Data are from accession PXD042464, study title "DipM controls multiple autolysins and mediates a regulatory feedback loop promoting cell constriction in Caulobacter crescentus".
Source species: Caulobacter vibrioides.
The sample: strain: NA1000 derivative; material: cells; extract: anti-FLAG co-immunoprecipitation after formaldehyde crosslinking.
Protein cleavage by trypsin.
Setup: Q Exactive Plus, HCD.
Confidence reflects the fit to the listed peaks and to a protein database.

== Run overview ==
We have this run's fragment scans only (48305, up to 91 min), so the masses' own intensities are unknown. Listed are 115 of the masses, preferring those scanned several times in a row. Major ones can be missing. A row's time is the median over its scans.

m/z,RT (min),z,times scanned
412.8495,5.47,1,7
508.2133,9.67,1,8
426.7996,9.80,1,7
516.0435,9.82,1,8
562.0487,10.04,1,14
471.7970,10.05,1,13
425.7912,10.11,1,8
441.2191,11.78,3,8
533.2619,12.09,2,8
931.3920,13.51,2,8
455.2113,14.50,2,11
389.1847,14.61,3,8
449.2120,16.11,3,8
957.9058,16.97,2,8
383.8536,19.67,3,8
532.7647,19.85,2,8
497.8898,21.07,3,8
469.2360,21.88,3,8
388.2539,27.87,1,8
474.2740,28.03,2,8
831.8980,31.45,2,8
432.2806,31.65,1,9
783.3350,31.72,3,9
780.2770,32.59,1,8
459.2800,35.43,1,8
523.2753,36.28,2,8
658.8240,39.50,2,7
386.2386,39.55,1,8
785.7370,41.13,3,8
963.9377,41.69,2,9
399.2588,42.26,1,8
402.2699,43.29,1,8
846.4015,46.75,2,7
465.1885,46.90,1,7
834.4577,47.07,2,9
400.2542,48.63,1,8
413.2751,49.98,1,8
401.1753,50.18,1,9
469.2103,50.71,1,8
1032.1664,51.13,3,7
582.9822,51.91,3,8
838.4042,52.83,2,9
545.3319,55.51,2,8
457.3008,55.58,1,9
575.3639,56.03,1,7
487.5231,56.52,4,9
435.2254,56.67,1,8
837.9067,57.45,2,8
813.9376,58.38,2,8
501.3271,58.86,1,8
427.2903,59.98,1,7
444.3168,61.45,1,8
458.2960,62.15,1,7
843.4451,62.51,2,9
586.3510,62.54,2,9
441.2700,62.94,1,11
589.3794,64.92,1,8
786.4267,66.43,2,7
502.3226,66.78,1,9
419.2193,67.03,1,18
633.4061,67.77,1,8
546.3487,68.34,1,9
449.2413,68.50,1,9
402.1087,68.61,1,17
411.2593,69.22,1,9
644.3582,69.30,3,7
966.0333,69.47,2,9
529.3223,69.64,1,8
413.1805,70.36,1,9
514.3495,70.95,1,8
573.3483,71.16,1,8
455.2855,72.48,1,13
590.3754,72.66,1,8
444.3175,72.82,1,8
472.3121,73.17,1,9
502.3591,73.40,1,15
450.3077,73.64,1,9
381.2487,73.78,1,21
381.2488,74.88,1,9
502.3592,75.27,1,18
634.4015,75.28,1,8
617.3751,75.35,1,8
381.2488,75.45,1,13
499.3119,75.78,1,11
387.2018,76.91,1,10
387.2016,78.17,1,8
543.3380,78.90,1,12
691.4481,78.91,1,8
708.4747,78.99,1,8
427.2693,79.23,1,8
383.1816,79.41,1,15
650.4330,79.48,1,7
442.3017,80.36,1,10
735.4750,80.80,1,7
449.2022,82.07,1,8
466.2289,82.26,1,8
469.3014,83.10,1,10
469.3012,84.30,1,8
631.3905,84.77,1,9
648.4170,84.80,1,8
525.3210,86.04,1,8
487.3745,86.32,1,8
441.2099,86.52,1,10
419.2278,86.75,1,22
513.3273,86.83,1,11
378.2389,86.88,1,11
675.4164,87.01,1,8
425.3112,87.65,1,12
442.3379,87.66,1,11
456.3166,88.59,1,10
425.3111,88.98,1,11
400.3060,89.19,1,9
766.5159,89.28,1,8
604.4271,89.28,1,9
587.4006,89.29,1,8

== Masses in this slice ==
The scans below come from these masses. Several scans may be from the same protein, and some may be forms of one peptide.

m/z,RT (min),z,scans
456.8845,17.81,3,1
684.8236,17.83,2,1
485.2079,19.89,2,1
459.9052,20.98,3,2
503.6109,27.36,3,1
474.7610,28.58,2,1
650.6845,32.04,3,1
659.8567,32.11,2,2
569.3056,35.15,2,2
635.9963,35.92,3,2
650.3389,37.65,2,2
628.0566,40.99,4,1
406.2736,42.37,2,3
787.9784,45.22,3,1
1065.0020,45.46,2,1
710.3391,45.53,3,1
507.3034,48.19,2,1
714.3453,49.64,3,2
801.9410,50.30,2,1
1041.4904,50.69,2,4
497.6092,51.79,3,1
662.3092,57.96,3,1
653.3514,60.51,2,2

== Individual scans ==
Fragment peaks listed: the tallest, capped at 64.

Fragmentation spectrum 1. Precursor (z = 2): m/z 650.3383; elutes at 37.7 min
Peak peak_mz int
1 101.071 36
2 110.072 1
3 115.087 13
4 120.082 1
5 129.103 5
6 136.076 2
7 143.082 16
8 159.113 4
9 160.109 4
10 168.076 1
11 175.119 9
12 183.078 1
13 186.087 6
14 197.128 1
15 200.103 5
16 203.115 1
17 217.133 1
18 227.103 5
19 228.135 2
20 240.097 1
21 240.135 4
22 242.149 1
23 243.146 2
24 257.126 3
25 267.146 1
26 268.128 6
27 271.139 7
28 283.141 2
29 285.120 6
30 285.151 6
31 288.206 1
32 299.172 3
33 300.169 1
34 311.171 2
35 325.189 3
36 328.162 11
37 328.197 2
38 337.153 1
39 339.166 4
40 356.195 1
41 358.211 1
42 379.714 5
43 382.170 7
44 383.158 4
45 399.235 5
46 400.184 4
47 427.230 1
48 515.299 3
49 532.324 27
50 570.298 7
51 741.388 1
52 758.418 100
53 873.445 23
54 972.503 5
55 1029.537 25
Assignments: 175.119 -> y1, 288.206 -> y2, 532.324 -> y4, 758.418 -> y6, 379.714 -> y6++, 873.445 -> y7, 1029.537 -> y9, 143.082 -> b2, 271.139 -> b3, 328.162 -> b4, 427.230 -> b5, 515.299 -> y4-NH3, 741.388 -> y6-NH3, 570.298 -> y10-H2O++, 115.087 -> a2, 243.146 -> a3, 300.169 -> a4, 399.235 -> a5, 186.087 -> QG internal, 200.103 -> AQ internal, 227.103 -> PE internal, 257.126 -> AQG internal, 356.195 -> AQGV internal, 358.211 -> PFL internal, 400.184 -> QGVD internal, 101.071 -> imm(Q), 120.082 -> imm(F)
Suggested sequence: AAQGVDPEPFLR
Confidence in the match: 99%

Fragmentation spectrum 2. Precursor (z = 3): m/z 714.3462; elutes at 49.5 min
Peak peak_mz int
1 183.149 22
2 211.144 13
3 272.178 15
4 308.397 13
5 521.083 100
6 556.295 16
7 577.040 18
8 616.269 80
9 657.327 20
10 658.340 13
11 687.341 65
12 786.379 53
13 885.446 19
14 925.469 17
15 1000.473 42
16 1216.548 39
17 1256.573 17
Assignments: 786.379 -> y6, 885.446 -> y7, 1000.473 -> y8, 1216.548 -> y10, 616.269 -> b5, 925.469 -> b8, 1256.573 -> b11, 183.149 -> PL-CO internal, 211.144 -> PL internal
Suggested sequence: RDTENVPLSEDVETYFAR
Confidence in the match: 90%

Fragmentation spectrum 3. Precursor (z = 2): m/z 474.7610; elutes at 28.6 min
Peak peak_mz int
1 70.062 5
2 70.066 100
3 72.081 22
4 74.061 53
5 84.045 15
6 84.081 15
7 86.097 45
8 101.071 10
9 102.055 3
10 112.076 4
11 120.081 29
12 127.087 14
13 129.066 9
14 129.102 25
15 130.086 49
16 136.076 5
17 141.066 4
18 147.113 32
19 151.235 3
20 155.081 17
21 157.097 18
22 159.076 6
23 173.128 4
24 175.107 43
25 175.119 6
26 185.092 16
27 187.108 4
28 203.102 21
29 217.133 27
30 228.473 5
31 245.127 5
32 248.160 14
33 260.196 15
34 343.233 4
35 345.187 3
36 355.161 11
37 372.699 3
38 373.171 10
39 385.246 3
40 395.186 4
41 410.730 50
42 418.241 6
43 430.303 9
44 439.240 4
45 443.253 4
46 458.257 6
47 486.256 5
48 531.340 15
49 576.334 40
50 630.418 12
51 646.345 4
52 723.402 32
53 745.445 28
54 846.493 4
Assignments: 147.113 -> y1, 248.160 -> y2, 576.334 -> y6, 723.402 -> y7, 410.730 -> y8++, 439.240 -> y9++, 129.066 -> b2, 129.102 -> y1-H2O, 130.086 -> y1-NH3, 343.233 -> y3-H2O, 101.071 -> a2, 127.087 -> GP-CO internal, 141.066 -> SA-H2O internal, 155.081 -> GP internal, 159.076 -> SA internal, 217.133 -> PF-CO internal, 245.127 -> PF internal, 70.066 -> imm(P), 74.061 -> imm(T), 84.081 -> imm(K-NH3), 86.097 -> imm(L/I), 120.081 -> imm(F)
Suggested sequence: AGPFGSALTK
Confidence in the match: 99%
Probably mixed in: TTDVTGIIK [z=2] - 203.102 -> b2, 260.196 -> y2, 430.303 -> y4, 630.418 -> y6, 745.445 -> y7, 846.493 -> y8

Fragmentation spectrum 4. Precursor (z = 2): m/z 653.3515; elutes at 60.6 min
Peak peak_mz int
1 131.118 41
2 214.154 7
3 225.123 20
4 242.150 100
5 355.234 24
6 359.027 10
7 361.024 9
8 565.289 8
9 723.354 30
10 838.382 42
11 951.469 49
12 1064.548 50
Assignments: 565.289 -> y4, 723.354 -> y6, 838.382 -> y7, 951.469 -> y8, 1064.548 -> y9, 242.150 -> b2, 355.234 -> b3, 225.123 -> b2-NH3, 214.154 -> a2
Suggested sequence: LQLIDASGFWR
Confidence in the match: 99%

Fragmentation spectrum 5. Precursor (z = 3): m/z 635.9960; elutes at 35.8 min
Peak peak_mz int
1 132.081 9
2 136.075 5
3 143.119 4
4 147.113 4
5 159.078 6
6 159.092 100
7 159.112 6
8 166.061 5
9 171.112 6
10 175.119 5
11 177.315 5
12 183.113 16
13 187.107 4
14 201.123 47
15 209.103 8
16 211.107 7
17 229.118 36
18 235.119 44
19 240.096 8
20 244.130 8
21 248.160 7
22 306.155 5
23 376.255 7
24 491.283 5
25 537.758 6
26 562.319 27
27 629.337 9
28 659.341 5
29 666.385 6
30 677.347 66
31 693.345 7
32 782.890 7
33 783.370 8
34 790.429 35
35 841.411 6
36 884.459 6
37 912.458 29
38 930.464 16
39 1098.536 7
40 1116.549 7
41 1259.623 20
Assignments: 147.113 -> y1, 248.160 -> y2, 376.255 -> y3, 491.283 -> y4, 562.319 -> y5, 677.347 -> y6, 790.429 -> y7, 1259.623 -> y11, 782.890 -> y14++, 229.118 -> b2, 930.464 -> b9, 1116.549 -> b10, 659.341 -> y6-H2O, 211.107 -> b2-H2O, 629.337 -> b6-H2O, 841.411 -> b8-H2O, 912.458 -> b9-H2O, 1098.536 -> b10-H2O, 201.123 -> a2, 209.103 -> HA internal, 235.119 -> PH internal, 244.130 -> DK internal, 306.155 -> PHA internal, 159.092 -> imm(W)
Suggested sequence: EVLPHAPDAWIDADKTK
Confidence in the match: 99%

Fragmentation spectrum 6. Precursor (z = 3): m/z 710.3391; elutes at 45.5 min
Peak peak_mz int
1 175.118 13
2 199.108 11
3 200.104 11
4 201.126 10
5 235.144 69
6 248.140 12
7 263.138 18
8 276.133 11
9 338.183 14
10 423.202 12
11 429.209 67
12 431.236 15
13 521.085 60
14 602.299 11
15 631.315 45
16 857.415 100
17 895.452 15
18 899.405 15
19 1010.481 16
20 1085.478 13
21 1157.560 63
Assignments: 175.118 -> y1, 431.236 -> y3, 631.315 -> y5, 857.415 -> y7, 429.209 -> y7++, 276.133 -> b2, 423.202 -> b3, 248.140 -> a2, 199.108 -> TP internal, 200.104 -> AQ internal
Suggested sequence: QFFLTYAQGDTPEAEQQR
Confidence in the match: 90%

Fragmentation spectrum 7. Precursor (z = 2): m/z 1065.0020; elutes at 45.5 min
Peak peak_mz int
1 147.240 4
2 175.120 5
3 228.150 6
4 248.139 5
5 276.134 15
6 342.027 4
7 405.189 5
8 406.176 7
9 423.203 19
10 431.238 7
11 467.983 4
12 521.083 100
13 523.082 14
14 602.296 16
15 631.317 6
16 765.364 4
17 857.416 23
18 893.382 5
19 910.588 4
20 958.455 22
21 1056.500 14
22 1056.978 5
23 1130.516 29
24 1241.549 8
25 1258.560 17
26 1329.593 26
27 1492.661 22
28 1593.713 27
The same neutral mass as scan 6, at another charge and at about the same time. Recurring here: that scan's b2, b3, y1, y3, y5 and y7.
Assignments: 175.120 -> y1, 431.238 -> y3, 631.317 -> y5, 857.416 -> y7, 958.455 -> y8, 1130.516 -> y10, 1258.560 -> y11, 1329.593 -> y12, 1492.661 -> y13, 1593.713 -> y14, 276.134 -> b2, 423.203 -> b3, 1056.500 -> b9, 1241.549 -> y11-NH3, 405.189 -> b3-H2O, 406.176 -> b3-NH3, 248.139 -> a2
Suggested sequence: QFFLTYAQGDTPEAEQQR
Confidence in the match: 99%

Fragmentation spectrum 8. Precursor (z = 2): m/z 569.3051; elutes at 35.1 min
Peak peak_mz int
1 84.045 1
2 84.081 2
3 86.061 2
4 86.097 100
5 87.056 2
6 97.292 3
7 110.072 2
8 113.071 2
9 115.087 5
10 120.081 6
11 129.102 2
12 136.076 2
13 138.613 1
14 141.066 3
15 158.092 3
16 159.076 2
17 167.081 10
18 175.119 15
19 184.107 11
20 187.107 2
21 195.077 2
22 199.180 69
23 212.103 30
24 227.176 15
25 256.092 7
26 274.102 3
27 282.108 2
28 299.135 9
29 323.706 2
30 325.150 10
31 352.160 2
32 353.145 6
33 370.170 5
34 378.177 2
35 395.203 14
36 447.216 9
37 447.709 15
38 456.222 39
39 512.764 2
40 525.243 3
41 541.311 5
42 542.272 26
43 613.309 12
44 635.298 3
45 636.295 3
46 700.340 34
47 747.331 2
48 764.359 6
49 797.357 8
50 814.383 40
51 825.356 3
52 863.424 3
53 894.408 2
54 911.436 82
Assignments: 175.119 -> y1, 395.203 -> y3, 542.272 -> y4, 613.309 -> y5, 700.340 -> y6, 814.383 -> y7, 911.436 -> y8, 456.222 -> y8++, 512.764 -> y9++, 227.176 -> b2, 158.092 -> y1-NH3, 378.177 -> y3-NH3, 525.243 -> y4-NH3, 797.357 -> y7-NH3, 894.408 -> y8-NH3, 447.216 -> y8-H2O++, 447.709 -> y8-NH3++, 199.180 -> a2, 141.066 -> SA-H2O internal, 159.076 -> SA internal, 184.107 -> PN-CO internal, 212.103 -> PN internal, 299.135 -> PNS internal, 370.170 -> PNSA internal, 86.097 -> imm(L/I), 87.056 -> imm(N), 120.081 -> imm(F), 136.076 -> imm(Y)
Suggested sequence: ILPNSAFGYR
Confidence in the match: 99%

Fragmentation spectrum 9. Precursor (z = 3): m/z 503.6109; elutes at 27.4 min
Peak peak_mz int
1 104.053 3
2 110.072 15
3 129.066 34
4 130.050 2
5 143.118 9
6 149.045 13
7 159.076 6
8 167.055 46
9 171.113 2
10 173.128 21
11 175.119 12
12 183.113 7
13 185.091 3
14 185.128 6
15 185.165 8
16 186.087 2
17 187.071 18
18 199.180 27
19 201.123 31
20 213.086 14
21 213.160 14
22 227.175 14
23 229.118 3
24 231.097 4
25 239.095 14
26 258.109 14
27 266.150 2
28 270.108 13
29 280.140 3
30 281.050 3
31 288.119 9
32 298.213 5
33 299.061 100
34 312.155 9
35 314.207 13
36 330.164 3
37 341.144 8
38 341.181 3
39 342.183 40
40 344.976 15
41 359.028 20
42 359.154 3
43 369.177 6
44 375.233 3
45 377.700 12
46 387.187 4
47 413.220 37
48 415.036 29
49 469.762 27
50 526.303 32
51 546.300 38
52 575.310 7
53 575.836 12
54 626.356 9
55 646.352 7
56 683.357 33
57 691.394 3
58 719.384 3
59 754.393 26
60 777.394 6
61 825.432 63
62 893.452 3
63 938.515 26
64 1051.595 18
Assignments: 175.119 -> y1, 375.233 -> y3, 546.300 -> y5, 683.357 -> y6, 342.183 -> y6++, 754.393 -> y7, 377.700 -> y7++, 825.432 -> y8, 413.220 -> y8++, 938.515 -> y9, 469.762 -> y9++, 1051.595 -> y10, 526.303 -> y10++, 575.836 -> y11++, 626.356 -> y12++, 719.384 -> y14++, 129.066 -> b2, 258.109 -> b3, 359.154 -> b4, 341.144 -> b4-H2O, 159.076 -> GE-CO internal, 173.128 -> TV-CO internal, 183.113 -> TV-H2O internal, 185.128 -> IA internal, 185.165 -> VL-CO internal, 187.071 -> GE internal, 199.180 -> LI-CO internal, 201.123 -> TV internal, 213.086 -> ET-H2O internal, 213.160 -> VL internal, 227.175 -> LI internal, 231.097 -> ET internal, 270.108 -> GET-H2O internal, 280.140 -> AAH internal, 288.119 -> GET internal, 298.213 -> LIA internal, 312.155 -> ETV-H2O internal, 314.207 -> TVL internal, 330.164 -> ETV internal, 387.187 -> GETV internal, 110.072 -> imm(H)
Suggested sequence: AGETVLIAAHGNSLR
Confidence in the match: 99%

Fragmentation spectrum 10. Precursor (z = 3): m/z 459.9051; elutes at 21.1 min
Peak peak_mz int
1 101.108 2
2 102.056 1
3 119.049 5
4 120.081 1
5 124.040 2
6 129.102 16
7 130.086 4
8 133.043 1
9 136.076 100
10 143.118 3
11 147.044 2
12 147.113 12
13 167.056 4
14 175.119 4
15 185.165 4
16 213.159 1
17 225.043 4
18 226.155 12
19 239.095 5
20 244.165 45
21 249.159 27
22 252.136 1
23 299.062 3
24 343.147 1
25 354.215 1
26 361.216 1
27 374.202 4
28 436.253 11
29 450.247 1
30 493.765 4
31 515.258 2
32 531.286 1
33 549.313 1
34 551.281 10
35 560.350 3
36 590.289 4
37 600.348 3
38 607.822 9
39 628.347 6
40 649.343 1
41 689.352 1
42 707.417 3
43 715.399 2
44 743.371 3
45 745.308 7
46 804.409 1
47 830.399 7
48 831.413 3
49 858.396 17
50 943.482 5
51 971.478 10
Assignments: 147.113 -> y1, 244.165 -> y2, 436.253 -> y8++, 493.765 -> y9++, 551.281 -> y10++, 607.822 -> y11++, 129.102 -> y1-H2O, 130.086 -> y1-NH3, 226.155 -> y2-H2O, 249.159 -> a2, 689.352 -> parent++, 101.108 -> imm(K), 102.056 -> imm(E), 136.076 -> imm(Y)
Suggested sequence: YLDDSRAEALPK
Confidence in the match: 99%

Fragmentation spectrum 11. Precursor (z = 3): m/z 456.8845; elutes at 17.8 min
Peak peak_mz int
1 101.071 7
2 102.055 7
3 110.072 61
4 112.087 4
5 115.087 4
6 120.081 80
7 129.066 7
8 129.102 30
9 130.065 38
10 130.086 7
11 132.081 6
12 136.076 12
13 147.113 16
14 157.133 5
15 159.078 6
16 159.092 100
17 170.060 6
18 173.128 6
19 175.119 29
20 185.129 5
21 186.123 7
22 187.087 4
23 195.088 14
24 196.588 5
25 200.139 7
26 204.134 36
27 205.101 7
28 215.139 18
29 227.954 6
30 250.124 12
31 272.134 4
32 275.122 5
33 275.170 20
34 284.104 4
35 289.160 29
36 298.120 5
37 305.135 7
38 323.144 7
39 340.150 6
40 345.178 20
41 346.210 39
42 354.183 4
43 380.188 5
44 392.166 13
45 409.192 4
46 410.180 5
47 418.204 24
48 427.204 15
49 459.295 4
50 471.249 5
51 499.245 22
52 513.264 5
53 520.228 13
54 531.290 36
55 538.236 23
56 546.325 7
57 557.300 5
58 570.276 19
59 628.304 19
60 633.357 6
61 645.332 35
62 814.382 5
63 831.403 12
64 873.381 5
Assignments: 175.119 -> y1, 289.160 -> y2, 418.204 -> y3, 531.290 -> y4, 645.332 -> y5, 831.403 -> y6, 195.088 -> b2, 323.144 -> b3, 410.180 -> b4, 538.236 -> b5, 272.134 -> y2-NH3, 628.304 -> y5-NH3, 814.382 -> y6-NH3, 305.135 -> b3-H2O, 392.166 -> b4-H2O, 196.588 -> b4-H2O++, 520.228 -> b5-H2O, 101.071 -> imm(Q), 102.055 -> imm(E), 110.072 -> imm(H), 112.087 -> imm(R-NH3), 159.092 -> imm(W)
Suggested sequence: HGQSQWNLENR
Confidence in the match: 99%

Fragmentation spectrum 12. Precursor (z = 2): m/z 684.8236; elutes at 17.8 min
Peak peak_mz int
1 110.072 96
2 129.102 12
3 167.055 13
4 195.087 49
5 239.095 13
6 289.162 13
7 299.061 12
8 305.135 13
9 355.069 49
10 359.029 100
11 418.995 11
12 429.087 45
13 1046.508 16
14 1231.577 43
Assignments: 289.162 -> y2, 1046.508 -> y8, 1231.577 -> y10, 195.087 -> b2, 305.135 -> b3-H2O, 110.072 -> imm(H)
Suggested sequence: HGQSQWNLENR
Confidence in the match: 90%

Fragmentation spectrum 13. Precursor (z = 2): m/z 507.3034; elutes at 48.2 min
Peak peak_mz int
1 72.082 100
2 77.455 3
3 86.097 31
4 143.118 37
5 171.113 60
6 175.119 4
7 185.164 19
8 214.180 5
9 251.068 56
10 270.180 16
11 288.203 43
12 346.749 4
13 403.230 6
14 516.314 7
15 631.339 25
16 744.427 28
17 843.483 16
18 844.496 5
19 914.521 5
Assignments: 175.119 -> y1, 288.203 -> y2, 403.230 -> y3, 516.314 -> y4, 631.339 -> y5, 744.427 -> y6, 843.483 -> y7, 914.521 -> y8, 171.113 -> b2, 270.180 -> b3, 143.118 -> a2, 72.082 -> imm(V), 86.097 -> imm(L/I)
Suggested sequence: VAVIDLDLR
Confidence in the match: 99%

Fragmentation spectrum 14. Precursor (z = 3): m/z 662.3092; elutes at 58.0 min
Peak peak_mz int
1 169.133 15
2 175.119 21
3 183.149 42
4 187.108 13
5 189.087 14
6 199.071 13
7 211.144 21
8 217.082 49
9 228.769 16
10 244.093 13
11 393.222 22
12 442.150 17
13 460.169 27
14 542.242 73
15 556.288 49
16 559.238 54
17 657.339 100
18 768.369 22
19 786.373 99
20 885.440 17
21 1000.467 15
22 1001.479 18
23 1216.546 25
Compared with scan 2, this peptide measures about 156.11 Da lighter. Shared peaks include that scan's y6, y7, y8 and y10. Moved by the same mass: that scan's b5 to 460.169 (b4 here).
Assignments: 175.119 -> y1, 393.222 -> y3, 556.288 -> y4, 657.339 -> y5, 786.373 -> y6, 885.440 -> y7, 1000.467 -> y8, 1216.546 -> y10, 217.082 -> b2, 460.169 -> b4, 559.238 -> b5, 768.369 -> y6-H2O, 199.071 -> b2-H2O, 442.150 -> b4-H2O, 189.087 -> a2, 183.149 -> PL-CO internal, 211.144 -> PL internal, 244.093 -> EN internal, 542.242 -> PLSED internal, 1001.479 -> y8 iso1
Suggested sequence: DTENVPLSEDVETYFAR
Confidence in the match: 99%

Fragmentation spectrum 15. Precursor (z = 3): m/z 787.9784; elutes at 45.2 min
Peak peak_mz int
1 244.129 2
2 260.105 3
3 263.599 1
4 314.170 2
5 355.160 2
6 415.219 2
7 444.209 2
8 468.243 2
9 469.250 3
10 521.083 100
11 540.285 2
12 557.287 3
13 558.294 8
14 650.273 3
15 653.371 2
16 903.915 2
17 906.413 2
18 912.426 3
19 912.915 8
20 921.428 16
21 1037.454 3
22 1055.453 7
Assignments: none made
Suggested sequence: none found

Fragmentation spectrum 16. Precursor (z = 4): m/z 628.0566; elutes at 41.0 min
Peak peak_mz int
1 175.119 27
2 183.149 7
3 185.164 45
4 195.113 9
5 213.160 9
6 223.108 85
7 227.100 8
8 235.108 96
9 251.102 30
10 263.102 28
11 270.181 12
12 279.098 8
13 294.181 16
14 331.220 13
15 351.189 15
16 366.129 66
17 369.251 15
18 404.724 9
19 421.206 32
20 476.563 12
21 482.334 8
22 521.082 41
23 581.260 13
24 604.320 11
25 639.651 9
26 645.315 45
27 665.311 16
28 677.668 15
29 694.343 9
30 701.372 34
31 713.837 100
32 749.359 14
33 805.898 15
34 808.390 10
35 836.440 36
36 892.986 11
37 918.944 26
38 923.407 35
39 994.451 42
Assignments: 175.119 -> y1, 331.220 -> y2, 404.724 -> y6++, 665.311 -> y11++, 713.837 -> y12++, 749.359 -> y13++, 805.898 -> y14++, 918.944 -> y16++, 645.315 -> y17+++, 677.668 -> y18+++, 251.102 -> b2, 366.129 -> b3, 223.108 -> a2, 195.113 -> PP internal, 227.100 -> PE internal, 235.108 -> FS internal, 263.102 -> DF internal, 279.098 -> YD internal, 421.206 -> PPPE internal
Suggested sequence: SYDIPPPELAPGGEYDFSKDRR
Confidence in the match: 99%

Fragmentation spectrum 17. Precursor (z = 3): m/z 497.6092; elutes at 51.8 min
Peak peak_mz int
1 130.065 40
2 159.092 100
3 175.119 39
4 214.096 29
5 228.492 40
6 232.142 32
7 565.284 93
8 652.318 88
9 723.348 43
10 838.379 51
Compared with scan 4, the neutral mass is about 185.12 Da heavier. The peaks in common include that scan's y4, y6 and y7.
Assignments: 175.119 -> y1, 565.284 -> y4, 652.318 -> y5, 723.348 -> y6, 838.379 -> y7, 159.092 -> imm(W)
Suggested sequence: GKLQLIDASGFWR
Confidence in the match: 90%

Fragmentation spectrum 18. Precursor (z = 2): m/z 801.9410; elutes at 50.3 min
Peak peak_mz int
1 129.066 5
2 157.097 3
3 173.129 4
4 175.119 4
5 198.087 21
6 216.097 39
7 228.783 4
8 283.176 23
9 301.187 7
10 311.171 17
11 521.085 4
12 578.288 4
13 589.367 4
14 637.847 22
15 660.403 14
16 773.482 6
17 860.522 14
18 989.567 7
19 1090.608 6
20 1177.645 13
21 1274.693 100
Assignments: 175.119 -> y1, 589.367 -> y5, 660.403 -> y6, 773.482 -> y7, 860.522 -> y8, 989.567 -> y9, 1090.608 -> y10, 1177.645 -> y11, 1274.693 -> y12, 637.847 -> y12++, 129.066 -> b2, 216.097 -> b3, 198.087 -> b3-H2O, 311.171 -> b4-H2O
Suggested sequence: GASLPSTESLATTLVR
Confidence in the match: 99%

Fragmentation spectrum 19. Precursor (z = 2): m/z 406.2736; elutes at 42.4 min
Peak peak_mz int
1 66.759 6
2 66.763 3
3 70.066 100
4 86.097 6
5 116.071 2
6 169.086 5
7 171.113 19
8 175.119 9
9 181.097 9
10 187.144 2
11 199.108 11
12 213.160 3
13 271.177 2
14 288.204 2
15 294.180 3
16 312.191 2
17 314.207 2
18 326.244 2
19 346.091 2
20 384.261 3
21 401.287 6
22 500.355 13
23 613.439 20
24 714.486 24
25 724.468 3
Assignments: 175.119 -> y1, 288.204 -> y2, 401.287 -> y3, 500.355 -> y4, 613.439 -> y5, 714.486 -> y6, 199.108 -> b2, 312.191 -> b3, 271.177 -> y2-NH3, 384.261 -> y3-NH3, 181.097 -> b2-H2O, 294.180 -> b3-H2O, 171.113 -> a2, 213.160 -> LV internal, 314.207 -> TLV internal, 326.244 -> LVL internal, 70.066 -> imm(P), 86.097 -> imm(L/I)
Suggested sequence: PTLVLLR
Confidence in the match: 99%

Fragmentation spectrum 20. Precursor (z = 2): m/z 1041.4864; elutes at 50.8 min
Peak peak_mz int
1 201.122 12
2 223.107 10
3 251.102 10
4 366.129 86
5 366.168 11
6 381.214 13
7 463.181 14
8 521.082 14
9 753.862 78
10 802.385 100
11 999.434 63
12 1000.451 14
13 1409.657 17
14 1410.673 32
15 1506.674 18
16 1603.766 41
Assignments: 381.214 -> y3, 999.434 -> y9, 1409.657 -> y13, 753.862 -> y14++, 1603.766 -> y15, 802.385 -> y15++, 251.102 -> b2, 366.129 -> b3, 223.107 -> a2
Suggested sequence: SYDIPPPELAPGGEYDFSK
Confidence in the match: 90%

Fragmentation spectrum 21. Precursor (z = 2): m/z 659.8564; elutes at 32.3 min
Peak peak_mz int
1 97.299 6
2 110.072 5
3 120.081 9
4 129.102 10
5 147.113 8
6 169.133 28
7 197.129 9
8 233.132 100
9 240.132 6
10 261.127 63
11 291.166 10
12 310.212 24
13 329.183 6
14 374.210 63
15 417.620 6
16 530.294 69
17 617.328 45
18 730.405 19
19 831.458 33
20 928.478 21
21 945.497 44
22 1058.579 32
Assignments: 147.113 -> y1, 945.497 -> y8, 1058.579 -> y9, 261.127 -> b2, 374.210 -> b3, 129.102 -> y1-H2O, 928.478 -> y8-NH3, 197.129 -> b2-CH4SO, 310.212 -> b3-CH4SO, 233.132 -> a2
Suggested sequence: M(ox)LIVALDDREK
Confidence in the match: 90%

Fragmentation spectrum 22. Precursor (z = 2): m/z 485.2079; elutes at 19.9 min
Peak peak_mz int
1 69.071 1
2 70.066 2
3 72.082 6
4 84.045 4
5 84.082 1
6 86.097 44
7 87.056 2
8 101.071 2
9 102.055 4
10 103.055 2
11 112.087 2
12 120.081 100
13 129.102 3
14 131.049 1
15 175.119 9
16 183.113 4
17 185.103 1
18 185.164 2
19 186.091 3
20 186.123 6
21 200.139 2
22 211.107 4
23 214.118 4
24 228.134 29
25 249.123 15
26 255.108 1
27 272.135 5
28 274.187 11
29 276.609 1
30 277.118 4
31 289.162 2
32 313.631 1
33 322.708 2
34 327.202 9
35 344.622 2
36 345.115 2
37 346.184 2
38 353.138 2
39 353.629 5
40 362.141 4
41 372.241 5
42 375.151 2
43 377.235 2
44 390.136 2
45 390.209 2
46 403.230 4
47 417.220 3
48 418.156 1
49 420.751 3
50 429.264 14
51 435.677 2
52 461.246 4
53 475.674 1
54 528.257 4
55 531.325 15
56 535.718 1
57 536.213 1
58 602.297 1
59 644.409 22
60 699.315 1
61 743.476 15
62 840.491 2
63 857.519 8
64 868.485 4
Assignments: none made
Suggested sequence: no confident match
A peptide near this m/z would explain some peaks: INVIKEVR [z=2] - 175.119 -> y1, 228.134 -> b2, 274.187 -> y2, 327.202 -> b3, 403.230 -> y3, 531.325 -> y4, 644.409 -> y5, 743.476 -> y6, 857.519 -> y7

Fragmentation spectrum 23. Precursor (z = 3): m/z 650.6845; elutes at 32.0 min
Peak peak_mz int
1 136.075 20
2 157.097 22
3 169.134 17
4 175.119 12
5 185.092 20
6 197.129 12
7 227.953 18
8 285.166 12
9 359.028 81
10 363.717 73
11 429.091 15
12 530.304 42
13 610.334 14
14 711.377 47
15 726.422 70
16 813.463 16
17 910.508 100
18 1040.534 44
Assignments: 175.119 -> y1, 530.304 -> y5, 726.422 -> y7, 363.717 -> y7++, 813.463 -> y8, 910.508 -> y9, 285.166 -> b2, 610.334 -> b5, 711.377 -> b6, 1040.534 -> b9, 157.097 -> GV internal, 169.134 -> PV-CO internal, 185.092 -> PS internal, 197.129 -> PV internal
Suggested sequence: QRLPDTITDPSPVAGVQR
Confidence in the match: 90%

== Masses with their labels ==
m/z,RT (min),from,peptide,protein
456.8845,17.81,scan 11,HGQSQWNLENR,gpmA
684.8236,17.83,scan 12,HGQSQWNLENR,gpmA
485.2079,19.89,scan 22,unknown,-
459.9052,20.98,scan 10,YLDDSRAEALPK,gpmA
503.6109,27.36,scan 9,AGETVLIAAHGNSLR,gpmA
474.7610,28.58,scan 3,AGPFGSALTK,Type I restriction-modification system specificity subunit (A0A0H3C7H7)
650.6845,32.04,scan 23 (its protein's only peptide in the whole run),QRLPDTITDPSPVAGVQR,HipA-related phosphatidylinositol 3/4-kinase (A0A0H3CA27) (rests on one peptide)
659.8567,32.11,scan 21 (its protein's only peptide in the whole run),M(ox)LIVALDDREK,kefB (rests on one peptide)
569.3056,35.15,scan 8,ILPNSAFGYR,site-specific DNA-methyltransferase (adenine-specific) (A0A0H3C6A9)
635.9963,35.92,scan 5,EVLPHAPDAWIDADKTK,site-specific DNA-methyltransferase (adenine-specific) (A0A0H3C6A9)
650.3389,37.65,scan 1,AAQGVDPEPFLR,site-specific DNA-methyltransferase (adenine-specific) (A0A0H3C6A9)
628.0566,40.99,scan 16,SYDIPPPELAPGGEYDFSKDRR,gpmA
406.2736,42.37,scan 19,PTLVLLR,gpmA
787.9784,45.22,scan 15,unknown,-
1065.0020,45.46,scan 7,QFFLTYAQGDTPEAEQQR,Phosphonates-binding protein (A0A0H3C4D8)
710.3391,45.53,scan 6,QFFLTYAQGDTPEAEQQR,Phosphonates-binding protein (A0A0H3C4D8)
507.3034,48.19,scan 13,VAVIDLDLR,mipZ
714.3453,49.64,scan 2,RDTENVPLSEDVETYFAR,site-specific DNA-methyltransferase (adenine-specific) (A0A0H3C6A9)
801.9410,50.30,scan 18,GASLPSTESLATTLVR,gpmA
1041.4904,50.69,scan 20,SYDIPPPELAPGGEYDFSK,gpmA
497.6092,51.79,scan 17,GKLQLIDASGFWR,site-specific DNA-methyltransferase (adenine-specific) (A0A0H3C6A9)
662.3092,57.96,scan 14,DTENVPLSEDVETYFAR,site-specific DNA-methyltransferase (adenine-specific) (A0A0H3C6A9)
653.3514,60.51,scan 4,LQLIDASGFWR,site-specific DNA-methyltransferase (adenine-specific) (A0A0H3C6A9)

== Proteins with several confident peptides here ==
- Scans 1, 2, 4, 5, 8, 14 and 17: 7 peptides of site-specific DNA-methyltransferase (adenine-specific) (CCNA_00656, A0A0H3C6A9). These scans cover residues 58-69, 407-419, 491-500 and 534-568 of its 611 residues.
- Scans 9, 10, 11, 12, 16, 18, 19 and 20: 7 peptides of 2,3-bisphosphoglycerate-dependent phosphoglycerate mutase (gpmA, B8GYN6). These scans cover residues 2-19, 116-137, 140-155, 170-184 and 224-235 of its 237 residues.